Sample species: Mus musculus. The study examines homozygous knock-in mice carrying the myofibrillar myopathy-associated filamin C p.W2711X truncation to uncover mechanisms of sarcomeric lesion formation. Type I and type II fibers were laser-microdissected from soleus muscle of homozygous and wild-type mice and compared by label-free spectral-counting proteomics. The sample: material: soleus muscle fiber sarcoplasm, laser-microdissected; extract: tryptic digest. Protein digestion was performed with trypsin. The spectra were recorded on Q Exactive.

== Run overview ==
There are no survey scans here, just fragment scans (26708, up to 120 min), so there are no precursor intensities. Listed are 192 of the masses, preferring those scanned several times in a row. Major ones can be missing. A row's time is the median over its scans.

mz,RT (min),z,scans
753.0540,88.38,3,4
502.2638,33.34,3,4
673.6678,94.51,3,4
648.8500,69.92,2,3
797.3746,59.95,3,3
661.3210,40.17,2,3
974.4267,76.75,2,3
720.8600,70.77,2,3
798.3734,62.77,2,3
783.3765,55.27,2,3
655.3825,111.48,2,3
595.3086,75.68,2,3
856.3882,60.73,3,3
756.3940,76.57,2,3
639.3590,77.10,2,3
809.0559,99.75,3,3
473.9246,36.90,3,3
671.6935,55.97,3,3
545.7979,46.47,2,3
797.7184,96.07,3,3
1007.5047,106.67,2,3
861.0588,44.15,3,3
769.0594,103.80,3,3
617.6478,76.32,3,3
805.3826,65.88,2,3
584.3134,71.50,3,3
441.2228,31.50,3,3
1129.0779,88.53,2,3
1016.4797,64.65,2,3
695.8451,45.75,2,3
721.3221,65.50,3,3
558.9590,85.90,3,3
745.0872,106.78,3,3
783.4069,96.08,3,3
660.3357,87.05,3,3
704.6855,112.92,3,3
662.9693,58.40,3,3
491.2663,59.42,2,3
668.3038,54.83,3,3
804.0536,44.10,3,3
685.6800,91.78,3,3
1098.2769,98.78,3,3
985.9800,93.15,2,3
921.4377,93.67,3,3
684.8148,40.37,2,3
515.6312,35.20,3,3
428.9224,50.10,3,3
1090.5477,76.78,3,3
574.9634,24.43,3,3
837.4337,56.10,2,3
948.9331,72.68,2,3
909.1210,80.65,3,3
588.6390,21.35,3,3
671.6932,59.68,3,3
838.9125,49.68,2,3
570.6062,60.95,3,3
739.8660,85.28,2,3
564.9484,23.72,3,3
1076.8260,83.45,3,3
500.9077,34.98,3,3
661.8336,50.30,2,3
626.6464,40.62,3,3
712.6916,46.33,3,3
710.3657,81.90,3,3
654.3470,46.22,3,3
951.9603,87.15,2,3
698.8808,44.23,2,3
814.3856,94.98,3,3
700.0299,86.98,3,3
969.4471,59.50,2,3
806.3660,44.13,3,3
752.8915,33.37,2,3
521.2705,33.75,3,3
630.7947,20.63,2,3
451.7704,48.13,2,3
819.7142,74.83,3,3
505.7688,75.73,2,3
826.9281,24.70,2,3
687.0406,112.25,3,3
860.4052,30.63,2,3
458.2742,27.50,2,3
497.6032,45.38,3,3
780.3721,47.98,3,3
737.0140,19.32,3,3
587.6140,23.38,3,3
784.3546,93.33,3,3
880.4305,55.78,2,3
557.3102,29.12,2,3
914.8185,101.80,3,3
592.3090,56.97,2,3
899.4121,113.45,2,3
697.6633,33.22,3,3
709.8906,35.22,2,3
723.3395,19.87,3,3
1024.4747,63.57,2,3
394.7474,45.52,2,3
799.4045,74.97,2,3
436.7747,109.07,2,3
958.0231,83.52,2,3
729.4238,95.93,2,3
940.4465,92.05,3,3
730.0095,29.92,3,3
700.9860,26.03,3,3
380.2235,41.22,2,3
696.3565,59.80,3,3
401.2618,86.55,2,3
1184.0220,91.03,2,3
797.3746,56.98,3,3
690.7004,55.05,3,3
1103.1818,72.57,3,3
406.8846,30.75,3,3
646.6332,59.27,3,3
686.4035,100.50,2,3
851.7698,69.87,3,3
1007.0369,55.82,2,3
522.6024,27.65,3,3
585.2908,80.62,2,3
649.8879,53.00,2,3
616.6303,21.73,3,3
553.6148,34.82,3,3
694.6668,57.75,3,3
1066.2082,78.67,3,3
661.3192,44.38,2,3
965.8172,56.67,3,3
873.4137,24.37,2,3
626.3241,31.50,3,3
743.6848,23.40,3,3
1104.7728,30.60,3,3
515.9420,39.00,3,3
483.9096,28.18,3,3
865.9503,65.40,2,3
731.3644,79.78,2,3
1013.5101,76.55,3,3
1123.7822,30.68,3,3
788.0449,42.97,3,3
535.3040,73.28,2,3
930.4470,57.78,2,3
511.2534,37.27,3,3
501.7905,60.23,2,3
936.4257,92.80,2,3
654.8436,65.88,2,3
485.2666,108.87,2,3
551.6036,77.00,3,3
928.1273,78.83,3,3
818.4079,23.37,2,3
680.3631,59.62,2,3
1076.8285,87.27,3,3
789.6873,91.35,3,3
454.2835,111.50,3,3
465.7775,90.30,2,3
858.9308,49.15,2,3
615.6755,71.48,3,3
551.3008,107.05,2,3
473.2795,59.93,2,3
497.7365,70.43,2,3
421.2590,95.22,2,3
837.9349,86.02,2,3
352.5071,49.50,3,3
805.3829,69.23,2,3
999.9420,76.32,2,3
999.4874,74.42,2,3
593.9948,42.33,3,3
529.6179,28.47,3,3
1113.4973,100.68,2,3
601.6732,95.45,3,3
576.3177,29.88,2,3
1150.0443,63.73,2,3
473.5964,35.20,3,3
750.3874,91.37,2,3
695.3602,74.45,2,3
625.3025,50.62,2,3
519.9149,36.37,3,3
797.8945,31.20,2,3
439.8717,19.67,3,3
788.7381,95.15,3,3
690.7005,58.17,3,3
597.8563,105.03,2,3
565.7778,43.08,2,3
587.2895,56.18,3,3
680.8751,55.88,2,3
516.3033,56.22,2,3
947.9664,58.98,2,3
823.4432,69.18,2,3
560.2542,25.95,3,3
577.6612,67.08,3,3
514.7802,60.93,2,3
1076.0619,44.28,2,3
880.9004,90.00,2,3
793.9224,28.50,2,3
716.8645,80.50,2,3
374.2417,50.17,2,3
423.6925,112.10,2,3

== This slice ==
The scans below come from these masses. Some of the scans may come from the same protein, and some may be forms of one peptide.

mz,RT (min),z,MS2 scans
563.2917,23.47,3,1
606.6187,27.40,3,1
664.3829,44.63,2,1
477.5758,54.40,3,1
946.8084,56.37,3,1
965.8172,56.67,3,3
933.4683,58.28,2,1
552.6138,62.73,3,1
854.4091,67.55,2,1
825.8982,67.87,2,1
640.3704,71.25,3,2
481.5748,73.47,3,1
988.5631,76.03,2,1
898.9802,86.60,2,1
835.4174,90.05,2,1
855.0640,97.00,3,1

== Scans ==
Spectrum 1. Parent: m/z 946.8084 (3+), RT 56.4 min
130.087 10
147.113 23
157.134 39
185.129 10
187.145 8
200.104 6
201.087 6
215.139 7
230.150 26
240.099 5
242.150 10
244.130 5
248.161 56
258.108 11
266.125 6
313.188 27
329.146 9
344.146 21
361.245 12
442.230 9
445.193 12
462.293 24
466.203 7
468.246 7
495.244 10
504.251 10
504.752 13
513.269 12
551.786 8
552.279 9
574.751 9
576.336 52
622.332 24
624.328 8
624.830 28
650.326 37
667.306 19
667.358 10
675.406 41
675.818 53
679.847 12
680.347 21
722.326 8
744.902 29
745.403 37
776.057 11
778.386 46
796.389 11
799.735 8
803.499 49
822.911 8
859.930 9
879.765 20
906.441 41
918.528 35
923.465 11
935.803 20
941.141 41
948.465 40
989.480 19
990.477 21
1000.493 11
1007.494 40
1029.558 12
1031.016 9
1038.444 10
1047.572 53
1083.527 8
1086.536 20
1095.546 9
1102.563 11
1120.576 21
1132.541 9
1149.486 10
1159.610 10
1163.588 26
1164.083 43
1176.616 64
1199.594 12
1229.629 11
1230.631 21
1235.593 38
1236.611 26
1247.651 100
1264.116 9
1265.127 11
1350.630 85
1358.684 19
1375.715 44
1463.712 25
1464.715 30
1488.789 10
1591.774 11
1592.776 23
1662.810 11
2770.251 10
Fragment annotation: {"147.113": "y1 +K", "248.161": "y2 +T", "361.245": "y3 +L", "462.293": "y4 +T", "576.336": "y5 +N", "675.406": "y6 +V", "803.499": "y7 +K", "918.528": "y8 +D", "1047.572": "y9 +E", "1176.616": "y10 +E", "1247.651": "y11 +A", "624.328": "y11²⁺", "1375.715": "y12 +Q", "1488.789": "y13 +L", "744.902": "y13²⁺", "859.930": "y15²⁺ +DD", "1031.016": "y18²⁺ +QTL", "1163.588": "y20²⁺ +HQ", "185.129": "b2 +AL", "313.188": "b3 +Q", "442.230": "b4 +E", "513.269": "b5 +A", "650.326": "b6 +H", "778.386": "b7 +Q", "906.441": "b8 +Q", "1007.494": "b9 +T", "504.251": "b9²⁺", "1120.576": "b10 +L", "1235.593": "b11 +D", "1350.630": "b12 +D", "675.818": "b12²⁺", "1463.712": "b13 +L", "1591.774": "b14 +Q", "796.389": "b14²⁺", "1662.810": "b15 +A", "130.087": "y1-NH3", "230.150": "y2-H2O", "1029.558": "y9-H2O", "1229.629": "y11-H2O", "1230.631": "y11-NH3", "1358.684": "y12-NH3", "679.847": "y12-NH3²⁺", "1086.536": "y19-NH3²⁺", "989.480": "b9-H2O", "495.244": "b9-H2O²⁺", "1102.563": "b10-H2O", "551.786": "b10-H2O²⁺", "552.279": "b10-NH3²⁺", "667.306": "b12-NH3²⁺", "822.911": "b15-H2O²⁺", "157.134": "a2", "622.332": "a6", "941.141": "p-NH3³⁺", "187.145": "int TL-CO", "200.104": "int QA", "201.087": "int EA", "215.139": "int TL", "240.099": "int QE-H2O", "242.150": "int LQ", "244.130": "int DK", "258.108": "int QE", "266.125": "int HQ", "329.146": "int QEA", "344.146": "int LDD", "445.193": "int TLDD", "466.203": "int QEAH", "745.403": "y13²⁺ iso1", "990.477": "b9-H2O iso1", "1164.083": "y20²⁺ iso1", "1464.715": "b13 iso1"}
Assignment: ALQEAHQQTLDDLQAEEDKVNTLTK (99%)
Source protein: Myosin-2 (Myh2, G3UW82) (or a close relative)

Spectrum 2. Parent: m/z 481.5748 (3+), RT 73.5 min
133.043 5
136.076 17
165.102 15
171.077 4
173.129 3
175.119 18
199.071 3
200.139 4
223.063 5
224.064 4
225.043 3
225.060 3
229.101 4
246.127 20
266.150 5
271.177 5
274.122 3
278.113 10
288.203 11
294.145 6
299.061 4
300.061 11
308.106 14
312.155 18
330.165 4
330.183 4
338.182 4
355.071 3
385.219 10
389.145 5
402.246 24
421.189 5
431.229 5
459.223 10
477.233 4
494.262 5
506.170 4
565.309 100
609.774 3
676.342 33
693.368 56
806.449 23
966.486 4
Fragment annotation: {"175.119": "y1 +R", "288.203": "y2 +I", "402.246": "y3 +N", "565.309": "y4 +Y", "693.368": "y5 +Q", "806.449": "y6 +I", "966.486": "y7 +C(cam)", "330.165": "b3 +ESI", "477.233": "b4 +F", "271.177": "y2-NH3", "385.219": "y3-NH3", "676.342": "y5-NH3", "199.071": "b2-H2O", "312.155": "b3-H2O", "459.223": "b4-H2O", "246.127": "int C(cam)I-CO", "274.122": "int C(cam)I", "278.113": "int YN", "308.106": "int FC(cam)", "421.189": "int IFC(cam)", "133.043": "C(cam) immonium", "136.076": "Y immonium"}
Assignment: ESIFC(cam)IQYNIR (99%)
Source protein: Myosin-2 (Myh2, G3UW82) (or a close relative)

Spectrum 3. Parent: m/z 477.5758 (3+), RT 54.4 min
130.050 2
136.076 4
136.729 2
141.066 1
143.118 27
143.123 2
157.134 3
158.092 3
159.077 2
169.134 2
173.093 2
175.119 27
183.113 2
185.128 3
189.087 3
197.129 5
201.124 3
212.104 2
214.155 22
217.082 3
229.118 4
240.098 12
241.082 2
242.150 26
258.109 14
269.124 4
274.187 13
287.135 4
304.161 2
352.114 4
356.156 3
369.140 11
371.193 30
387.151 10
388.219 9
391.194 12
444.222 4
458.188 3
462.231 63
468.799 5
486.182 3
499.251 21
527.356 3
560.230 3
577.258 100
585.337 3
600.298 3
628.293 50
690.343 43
Fragment annotation: {"175.119": "y1 +R", "304.161": "y2 +E", "391.194": "y3 +S", "462.231": "y4 +A", "577.258": "y5 +D", "690.343": "y6 +L", "242.150": "b2 +(cam)-IA", "371.193": "b3 +E", "499.251": "b4 +Q", "628.293": "b5 +E", "158.092": "y1-NH3", "287.135": "y2-NH3", "444.222": "y4-H2O", "560.230": "y5-NH3", "143.118": "a1", "214.155": "a2", "600.298": "a5", "141.066": "int AS-H2O", "159.077": "int AS", "189.087": "int SE-CO", "201.124": "int LD-CO", "217.082": "int SE", "229.118": "int LD", "240.098": "int EQ-H2O", "258.109": "int EQ", "369.140": "int EQE-H2O", "387.151": "int EQE", "458.188": "int AEQE"}
Assignment: (cam)-IAEQELLDASER (75%); or anything else (25%)
Source protein: Myosin-2 (Myh2, G3UW82) (or a close relative), if the peptide is right

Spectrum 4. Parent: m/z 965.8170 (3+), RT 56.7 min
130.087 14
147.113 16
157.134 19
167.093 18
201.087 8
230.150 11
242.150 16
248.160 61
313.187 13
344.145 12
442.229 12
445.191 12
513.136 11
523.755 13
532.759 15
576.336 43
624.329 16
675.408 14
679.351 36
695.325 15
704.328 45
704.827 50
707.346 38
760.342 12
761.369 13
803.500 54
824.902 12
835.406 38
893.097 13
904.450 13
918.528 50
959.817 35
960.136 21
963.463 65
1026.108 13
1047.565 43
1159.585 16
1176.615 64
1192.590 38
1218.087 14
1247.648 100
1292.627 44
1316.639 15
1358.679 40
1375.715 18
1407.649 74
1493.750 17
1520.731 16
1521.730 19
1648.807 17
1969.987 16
Against scan 1, the neutral mass is about 57.03 Da heavier. The peaks in common include scan 1's y6, y7, y8, y9, y10, y11, y11²⁺ and y12. Shifted by that mass, divided by the ion's charge: scan 1's b6 to 707.346, b7 to 835.406, b8 to 963.463, b9²⁺ to 532.759, b11 to 1292.627.
Fragment annotation: {"147.113": "y1 +K", "248.160": "y2 +T", "576.336": "y5 +NTL", "675.408": "y6 +V", "803.500": "y7 +K", "918.528": "y8 +D", "1047.565": "y9 +E", "1176.615": "y10 +E", "1247.648": "y11 +A", "624.329": "y11²⁺", "1375.715": "y12 +Q", "313.187": "b3 +ALQ", "442.229": "b4 +E", "707.346": "b6 +AH(cam)", "835.406": "b7 +Q", "963.463": "b8 +Q", "532.759": "b9²⁺ +T", "1292.627": "b11 +LD", "1407.649": "b12 +D", "704.328": "b12²⁺", "1520.731": "b13 +L", "1648.807": "b14 +Q", "824.902": "b14²⁺", "130.087": "y1-NH3", "230.150": "y2-H2O", "1358.679": "y12-NH3", "679.351": "y12-H2O²⁺", "523.755": "b9-H2O²⁺", "1159.585": "b10-H2O", "695.325": "b12-H2O²⁺", "157.134": "a2", "959.817": "p-H2O³⁺", "960.136": "p-NH3³⁺", "201.087": "int EA", "242.150": "int LQ", "344.145": "int LDD", "445.191": "int TLDD", "704.827": "b12²⁺ iso1", "1521.730": "b13 iso1"}
Assignment: ALQEAH(cam)QQTLDDLQAEEDKVNTLTK (70%); or anything else (30%)
Source protein: Myosin-2 (Myh2, G3UW82) (or a close relative), if the peptide is right

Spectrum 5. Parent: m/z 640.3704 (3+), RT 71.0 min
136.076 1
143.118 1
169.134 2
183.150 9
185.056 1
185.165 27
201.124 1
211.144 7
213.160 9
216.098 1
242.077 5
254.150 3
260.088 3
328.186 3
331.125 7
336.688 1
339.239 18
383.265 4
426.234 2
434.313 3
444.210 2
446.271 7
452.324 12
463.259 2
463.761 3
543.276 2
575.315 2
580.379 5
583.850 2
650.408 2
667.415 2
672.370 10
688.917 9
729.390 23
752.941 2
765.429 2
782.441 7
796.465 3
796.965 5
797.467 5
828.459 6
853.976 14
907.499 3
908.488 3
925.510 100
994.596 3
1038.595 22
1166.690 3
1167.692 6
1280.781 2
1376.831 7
Fragment annotation: {"446.271": "y4", "575.315": "y5 +E", "672.370": "y6 +P", "336.688": "y6²⁺", "729.390": "y7 +G", "828.459": "y8 +V", "925.510": "y9 +P", "463.259": "y9²⁺", "1038.595": "y10 +I", "1166.690": "y11 +K", "583.850": "y11²⁺", "1376.831": "y13 +PI", "688.917": "y13²⁺", "752.941": "y15²⁺ +GA", "796.465": "y16²⁺ +S", "853.976": "y17²⁺ +D", "213.160": "b2 +VL", "328.186": "b3 +D", "543.276": "b6 +SGA", "994.596": "b10", "907.499": "y9-H2O", "908.488": "y9-NH3", "185.165": "a2", "183.150": "int PI-CO", "211.144": "int PI", "216.098": "int SGA", "242.077": "int DSG-H2O", "254.150": "int PVG", "260.088": "int DSG", "331.125": "int DSGA", "339.239": "int PIK", "452.324": "int PIKI", "796.965": "y16²⁺ iso1", "797.467": "y16²⁺ iso2"}
Assignment: VLDSGAPIKIPVGPETLGR (99%)
Source protein: ATP synthase F(1) complex catalytic subunit beta, mitochondrial (Atp5f1b, P56480)

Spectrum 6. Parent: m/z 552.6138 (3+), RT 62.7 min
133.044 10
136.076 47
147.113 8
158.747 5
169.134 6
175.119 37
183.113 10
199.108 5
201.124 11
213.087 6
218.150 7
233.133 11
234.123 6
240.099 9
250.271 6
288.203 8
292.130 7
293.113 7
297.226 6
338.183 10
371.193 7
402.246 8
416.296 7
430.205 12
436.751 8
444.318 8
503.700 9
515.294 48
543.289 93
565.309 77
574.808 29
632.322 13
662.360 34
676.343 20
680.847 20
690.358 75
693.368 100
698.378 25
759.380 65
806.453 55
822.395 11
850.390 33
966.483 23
Against scan 2, the neutral mass is about 213.12 Da heavier. Recurring here: that scan's y1, y2, y3, y4, y5, y6 and y7. Moved by the same mass: that scan's b3 to 543.289 (b4 here), b4 to 690.358 (b5 here).
Fragment annotation: {"175.119": "y1 +R", "288.203": "y2 +I", "402.246": "y3 +N", "565.309": "y4 +Y", "693.368": "y5 +Q", "806.453": "y6 +I", "966.483": "y7 +C(cam)", "430.205": "b3 +(cam)-RES", "543.289": "b4 +I", "690.358": "b5 +F", "850.390": "b6 +C(cam)", "676.343": "y5-NH3", "515.294": "a4", "662.360": "a5", "822.395": "a6", "183.113": "int SI-H2O", "201.124": "int SI", "292.130": "int QY", "133.044": "C(cam) immonium", "136.076": "Y immonium"}
Assignment: (cam)-RESIFC(cam)IQYNIR (65%); or RE(cam)SIFC(cam)IQYNIR (5%); or anything else (30%)
Too few site-determining ions to place the modification firmly.
Source protein: Myosin-2 (Myh2, G3UW82) (or a close relative), if the peptide is right

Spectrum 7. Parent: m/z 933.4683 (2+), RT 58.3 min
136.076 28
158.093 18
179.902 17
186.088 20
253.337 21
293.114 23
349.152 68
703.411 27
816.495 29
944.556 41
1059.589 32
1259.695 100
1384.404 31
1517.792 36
Fragment annotation: {"703.411": "y5", "816.495": "y6 +L", "944.556": "y7 +Q", "1059.589": "y8 +D", "1259.695": "y10 +SL", "1517.792": "y12 +EE", "186.088": "b2 +NA", "349.152": "b3 +Y", "158.093": "a2", "293.114": "int YE", "136.076": "Y immonium"}
Assignment: NAYEESLDQLETLK(cam)R (40%); or NAYEESLDQLE(cam)TLKR (35%); or anything else (25%)
Too few site-determining ions to place the modification firmly.
Source protein: Myosin-2 (Myh2, G3UW82) (or a close relative), if the peptide is right

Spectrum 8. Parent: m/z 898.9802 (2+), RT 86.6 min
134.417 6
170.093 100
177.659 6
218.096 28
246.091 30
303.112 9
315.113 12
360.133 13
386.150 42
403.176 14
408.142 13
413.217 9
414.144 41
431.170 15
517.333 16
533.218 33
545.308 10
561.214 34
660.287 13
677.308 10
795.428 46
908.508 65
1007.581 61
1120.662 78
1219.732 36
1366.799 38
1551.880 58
Fragment annotation: {"517.333": "y4", "795.428": "y6 +YD", "908.508": "y7 +L", "1007.581": "y8 +V", "1120.662": "y9 +L", "1219.732": "y10 +V", "1366.799": "y11 +F", "1551.880": "y14 +GGA", "246.091": "b2 +GM(cam)", "303.112": "b3 +G", "360.133": "b4 +G", "431.170": "b5 +A", "677.308": "b7 +FV", "218.096": "a2", "403.176": "a5", "408.142": "int YDE"}
Assignment: GM(cam)GGAFVLVLYDEIKK (50%); or (cam)-GMGGAFVLVLYDEIKK (10%); or anything else (40%)
Too few site-determining ions to place the modification firmly.
Source protein: ADP/ATP translocase 1 (Slc25a4, P48962) (or a close relative), if the peptide is right

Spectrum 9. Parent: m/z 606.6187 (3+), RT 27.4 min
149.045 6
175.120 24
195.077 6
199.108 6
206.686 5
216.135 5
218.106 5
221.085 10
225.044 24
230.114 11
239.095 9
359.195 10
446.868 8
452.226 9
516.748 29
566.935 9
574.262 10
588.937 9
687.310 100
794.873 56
Fragment annotation: {"175.120": "y1 +R", "359.195": "y5²⁺", "452.226": "y7²⁺ +AD", "516.748": "y8²⁺ +E", "574.262": "y9²⁺ +D", "687.310": "y11²⁺ +PE", "794.873": "y13²⁺ +SK", "230.114": "b2 +TQ", "216.135": "int SK"}
Assignment: TQSKPEDEADEWARR (99%)
Source protein: LIM domain-binding protein 3 (Ldb3, Q9JKS4)

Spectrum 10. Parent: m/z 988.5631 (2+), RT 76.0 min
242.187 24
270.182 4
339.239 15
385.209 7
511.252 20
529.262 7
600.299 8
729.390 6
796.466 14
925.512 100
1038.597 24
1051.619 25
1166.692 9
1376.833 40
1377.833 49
Fragment annotation: {"729.390": "y7", "925.512": "y9 +PV", "1038.597": "y10 +I", "1166.692": "y11 +K", "1376.833": "y13 +PI", "796.466": "y16²⁺ +SGA", "270.182": "b2 +(cam)-VL", "385.209": "b3 +D", "529.262": "b5 +SG", "600.299": "b6 +A", "1051.619": "b10", "511.252": "b5-H2O", "242.187": "a2", "339.239": "int PIK", "1377.833": "y13 iso1"}
Assignment: (cam)-VLDSGAPIKIPVGPETLGR (40%); or anything else (60%)
Source protein: ATP synthase F(1) complex catalytic subunit beta, mitochondrial (Atp5f1b, P56480), if the peptide is right

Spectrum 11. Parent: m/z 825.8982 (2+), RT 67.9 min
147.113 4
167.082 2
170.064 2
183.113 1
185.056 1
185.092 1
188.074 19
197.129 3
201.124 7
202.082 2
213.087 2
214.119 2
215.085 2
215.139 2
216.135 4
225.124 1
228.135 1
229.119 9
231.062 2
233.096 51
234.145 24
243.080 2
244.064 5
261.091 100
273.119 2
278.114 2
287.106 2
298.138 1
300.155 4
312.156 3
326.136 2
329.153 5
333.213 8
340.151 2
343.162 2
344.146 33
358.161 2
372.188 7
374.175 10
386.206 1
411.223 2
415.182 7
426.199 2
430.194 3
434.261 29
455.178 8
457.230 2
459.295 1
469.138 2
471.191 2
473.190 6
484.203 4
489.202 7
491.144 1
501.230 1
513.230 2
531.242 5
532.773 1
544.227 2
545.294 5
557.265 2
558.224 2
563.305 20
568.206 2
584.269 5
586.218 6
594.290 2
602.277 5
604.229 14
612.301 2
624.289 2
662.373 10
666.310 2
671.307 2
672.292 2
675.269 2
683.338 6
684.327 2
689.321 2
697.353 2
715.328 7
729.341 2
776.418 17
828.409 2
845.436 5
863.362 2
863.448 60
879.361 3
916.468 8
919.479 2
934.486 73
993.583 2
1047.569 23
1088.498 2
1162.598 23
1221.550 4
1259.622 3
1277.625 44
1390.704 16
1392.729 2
Fragment annotation: {"147.113": "y1 +K", "234.145": "y2 +S", "333.213": "y3 +V", "434.261": "y4 +T", "563.305": "y5 +E", "662.373": "y6 +V", "776.418": "y7 +N", "863.448": "y8 +S", "934.486": "y9 +A", "1047.569": "y10 +L", "1162.598": "y11 +D", "1277.625": "y12 +D", "1390.704": "y13 +I", "261.091": "b2 +ME", "374.175": "b3 +I", "489.202": "b4 +D", "604.229": "b5 +D", "1088.498": "b10", "216.135": "y2-H2O", "545.294": "y5-H2O", "845.436": "y8-H2O", "916.468": "y9-H2O", "1259.622": "y12-H2O", "243.080": "b2-H2O", "471.191": "b4-H2O", "586.218": "b5-H2O", "233.096": "a2", "183.113": "int TV-H2O", "201.124": "int TV", "202.082": "int SN", "214.119": "int NV", "229.119": "int ID", "231.062": "int DD", "273.119": "int ASN", "300.155": "int DLA", "340.151": "int EID-H2O", "343.162": "int NVE", "344.146": "int IDD", "358.161": "int EID", "372.188": "int ASNV", "386.206": "int LASN", "415.182": "int DDLA", "430.194": "int SNVE", "457.230": "int IDDL", "473.190": "int EIDD"}
Assignment: MEIDDLASNVETVSK (99%)
Source protein: Myosin-2 (Myh2, G3UW82)

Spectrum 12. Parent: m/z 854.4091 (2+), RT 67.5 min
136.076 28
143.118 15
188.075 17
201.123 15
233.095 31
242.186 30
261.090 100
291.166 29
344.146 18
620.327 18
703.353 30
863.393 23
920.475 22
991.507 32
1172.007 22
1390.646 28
Fragment annotation: {"620.327": "y5", "920.475": "y8 +SNV", "991.507": "y9 +A", "261.090": "b2 +ME", "233.095": "a2", "201.123": "int TV", "344.146": "int IDD"}
Assignment: MEIDDLASNVE(cam)TVSK (15%); or MEIDDLASNVETVSK(cam) (15%); or anything else (70%)
Too few site-determining ions to place the modification firmly.
Source protein: Myosin-2 (Myh2, G3UW82), if the peptide is right

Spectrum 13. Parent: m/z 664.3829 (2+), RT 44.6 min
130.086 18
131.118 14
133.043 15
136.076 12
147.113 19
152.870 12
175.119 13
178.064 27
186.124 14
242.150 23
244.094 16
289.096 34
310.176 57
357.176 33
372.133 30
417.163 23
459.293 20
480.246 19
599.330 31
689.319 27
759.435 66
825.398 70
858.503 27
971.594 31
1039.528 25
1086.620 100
Fragment annotation: {"147.113": "y1 +K", "459.293": "y4 +LQA", "759.435": "y6 +DK(cam)", "858.503": "y7 +V", "971.594": "y8 +L", "1086.620": "y9 +D", "242.150": "b2 +LQ", "357.176": "b3 +D", "130.086": "y1-NH3", "599.330": "y10-NH3²⁺", "244.094": "int QD"}
Assignment: LQDLVDK(cam)LQAK (45%); or LQDLVD(cam)KLQAK (30%); or anything else (25%)
Too few site-determining ions to place the modification firmly.
Source protein: Myosin-2 (Myh2, G3UW82) (or a close relative), if the peptide is right

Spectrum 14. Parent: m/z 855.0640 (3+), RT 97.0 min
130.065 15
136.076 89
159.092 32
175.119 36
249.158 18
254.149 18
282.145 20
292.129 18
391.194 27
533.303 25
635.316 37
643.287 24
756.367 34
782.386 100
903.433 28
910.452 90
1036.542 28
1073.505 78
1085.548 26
Fragment annotation: {"175.119": "y1 +R", "391.194": "y3 +TD", "635.316": "y5 +ML", "782.386": "y6 +F", "910.452": "y7 +Q", "1073.505": "y8 +Y", "643.287": "b6", "756.367": "b7 +I", "903.433": "b8 +F", "1085.548": "b10-H2O", "292.129": "int YQ", "136.076": "Y immonium"}
Assignment: (pyro)-QEAPPHIFSISDNAYQFMLTDR (90%)
Source protein: Myosin-2 (Myh2, G3UW82) (or a close relative)

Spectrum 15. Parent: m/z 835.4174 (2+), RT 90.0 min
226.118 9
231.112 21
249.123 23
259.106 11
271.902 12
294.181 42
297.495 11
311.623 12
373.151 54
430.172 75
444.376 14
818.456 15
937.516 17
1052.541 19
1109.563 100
Fragment annotation: {"294.181": "y2 +FK", "937.516": "y7", "1052.541": "y8 +D", "1109.563": "y9 +G", "259.106": "b2-H2O", "373.151": "b3-H2O", "430.172": "b4-H2O", "249.123": "a2"}
Assignment: EFNGLGDC(cam)LTK(fo)IFK (35%); or anything else (65%)
Source protein: ADP/ATP translocase 1 (Slc25a4, P48962), if the peptide is right

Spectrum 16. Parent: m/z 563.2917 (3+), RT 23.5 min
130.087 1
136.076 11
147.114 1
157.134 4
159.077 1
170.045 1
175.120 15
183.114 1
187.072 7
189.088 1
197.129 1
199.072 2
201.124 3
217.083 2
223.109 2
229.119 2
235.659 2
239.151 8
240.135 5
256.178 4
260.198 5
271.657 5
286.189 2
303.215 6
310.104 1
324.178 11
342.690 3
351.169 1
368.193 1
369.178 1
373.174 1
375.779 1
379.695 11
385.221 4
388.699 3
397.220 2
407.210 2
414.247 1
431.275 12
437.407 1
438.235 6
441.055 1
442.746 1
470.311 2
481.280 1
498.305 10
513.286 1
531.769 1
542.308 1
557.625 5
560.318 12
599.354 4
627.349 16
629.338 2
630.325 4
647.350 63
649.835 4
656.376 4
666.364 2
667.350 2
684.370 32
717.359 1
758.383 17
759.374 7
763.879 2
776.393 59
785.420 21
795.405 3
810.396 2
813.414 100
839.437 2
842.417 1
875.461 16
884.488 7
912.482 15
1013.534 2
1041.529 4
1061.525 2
Fragment annotation: {"175.120": "y1 +R", "303.215": "y2 +K", "431.275": "y3 +Q", "560.318": "y4 +E", "647.350": "y5 +S", "324.178": "y5²⁺", "776.393": "y6 +E", "388.699": "y6²⁺", "875.461": "y7 +V", "438.235": "y7²⁺", "1061.525": "y9 +GE", "256.178": "b2 +VR", "385.221": "b3 +E", "498.305": "b4 +L", "627.349": "b5 +E", "684.370": "b6 +G", "342.690": "b6²⁺", "813.414": "b7 +E", "407.210": "b7²⁺", "912.482": "b8 +V", "1041.529": "b9 +E", "286.189": "y2-NH3", "414.247": "y3-NH3", "542.308": "y4-H2O", "271.657": "y4-H2O²⁺", "629.338": "y5-H2O", "630.325": "y5-NH3", "758.383": "y6-H2O", "379.695": "y6-H2O²⁺", "239.151": "b2-NH3", "368.193": "b3-NH3", "481.280": "b4-NH3", "666.364": "b6-H2O", "667.350": "b6-NH3", "795.405": "b7-H2O", "470.311": "a4", "599.354": "a5", "656.376": "a6", "785.420": "a7", "884.488": "a8", "1013.534": "a9", "159.077": "int EG-CO", "187.072": "int EG", "189.088": "int ES-CO", "199.072": "int ES-H2O", "201.124": "int EV-CO", "217.083": "int ES", "229.119": "int EV"}
Assignment: VRELEGEVESEQKR (98%)
Source protein: Myosin-2 (Myh2, G3UW82)

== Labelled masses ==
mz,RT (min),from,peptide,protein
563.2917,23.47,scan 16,VRELEGEVESEQKR,Myh2
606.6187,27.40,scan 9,TQSKPEDEADEWARR,Ldb3
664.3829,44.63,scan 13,LQDLVDK(cam)LQAK (only a guess),"Myh2 (or a close relative), if the peptide is right"
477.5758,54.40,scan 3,(cam)-IAEQELLDASER (uncertain),"Myh2 (or a close relative), if the peptide is right"
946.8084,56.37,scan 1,ALQEAHQQTLDDLQAEEDKVNTLTK,Myh2 (or a close relative)
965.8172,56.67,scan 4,ALQEAH(cam)QQTLDDLQAEEDKVNTLTK (uncertain),"Myh2 (or a close relative), if the peptide is right"
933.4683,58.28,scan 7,NAYEESLDQLETLK(cam)R (only a guess),"Myh2 (or a close relative), if the peptide is right"
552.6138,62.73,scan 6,(cam)-RESIFC(cam)IQYNIR (uncertain),"Myh2 (or a close relative), if the peptide is right"
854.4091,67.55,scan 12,MEIDDLASNVE(cam)TVSK (only a guess),"Myh2, if the peptide is right"
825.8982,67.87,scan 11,MEIDDLASNVETVSK,Myh2
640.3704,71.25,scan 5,VLDSGAPIKIPVGPETLGR,Atp5f1b
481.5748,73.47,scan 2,ESIFC(cam)IQYNIR,Myh2 (or a close relative)
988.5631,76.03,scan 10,(cam)-VLDSGAPIKIPVGPETLGR (only a guess),"Atp5f1b, if the peptide is right"
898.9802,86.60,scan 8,GM(cam)GGAFVLVLYDEIKK (uncertain),"Slc25a4 (or a close relative), if the peptide is right"
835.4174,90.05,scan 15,EFNGLGDC(cam)LTK(fo)IFK (only a guess),"Slc25a4, if the peptide is right"
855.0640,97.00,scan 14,(pyro)-QEAPPHIFSISDNAYQFMLTDR,Myh2 (or a close relative)

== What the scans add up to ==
- Scans 1, 2, 11, 14 and 16: 5 peptides of Myosin-2 (Myh2, G3UW82). These scans cover residues 149-170, 816-826, 1005-1029, 1233-1247 and 1826-1839 of its 1942 residues. 3 of the peptides could also come from a close relative. Scans 3, 4, 6, 7, 12 and 13 may belong here too.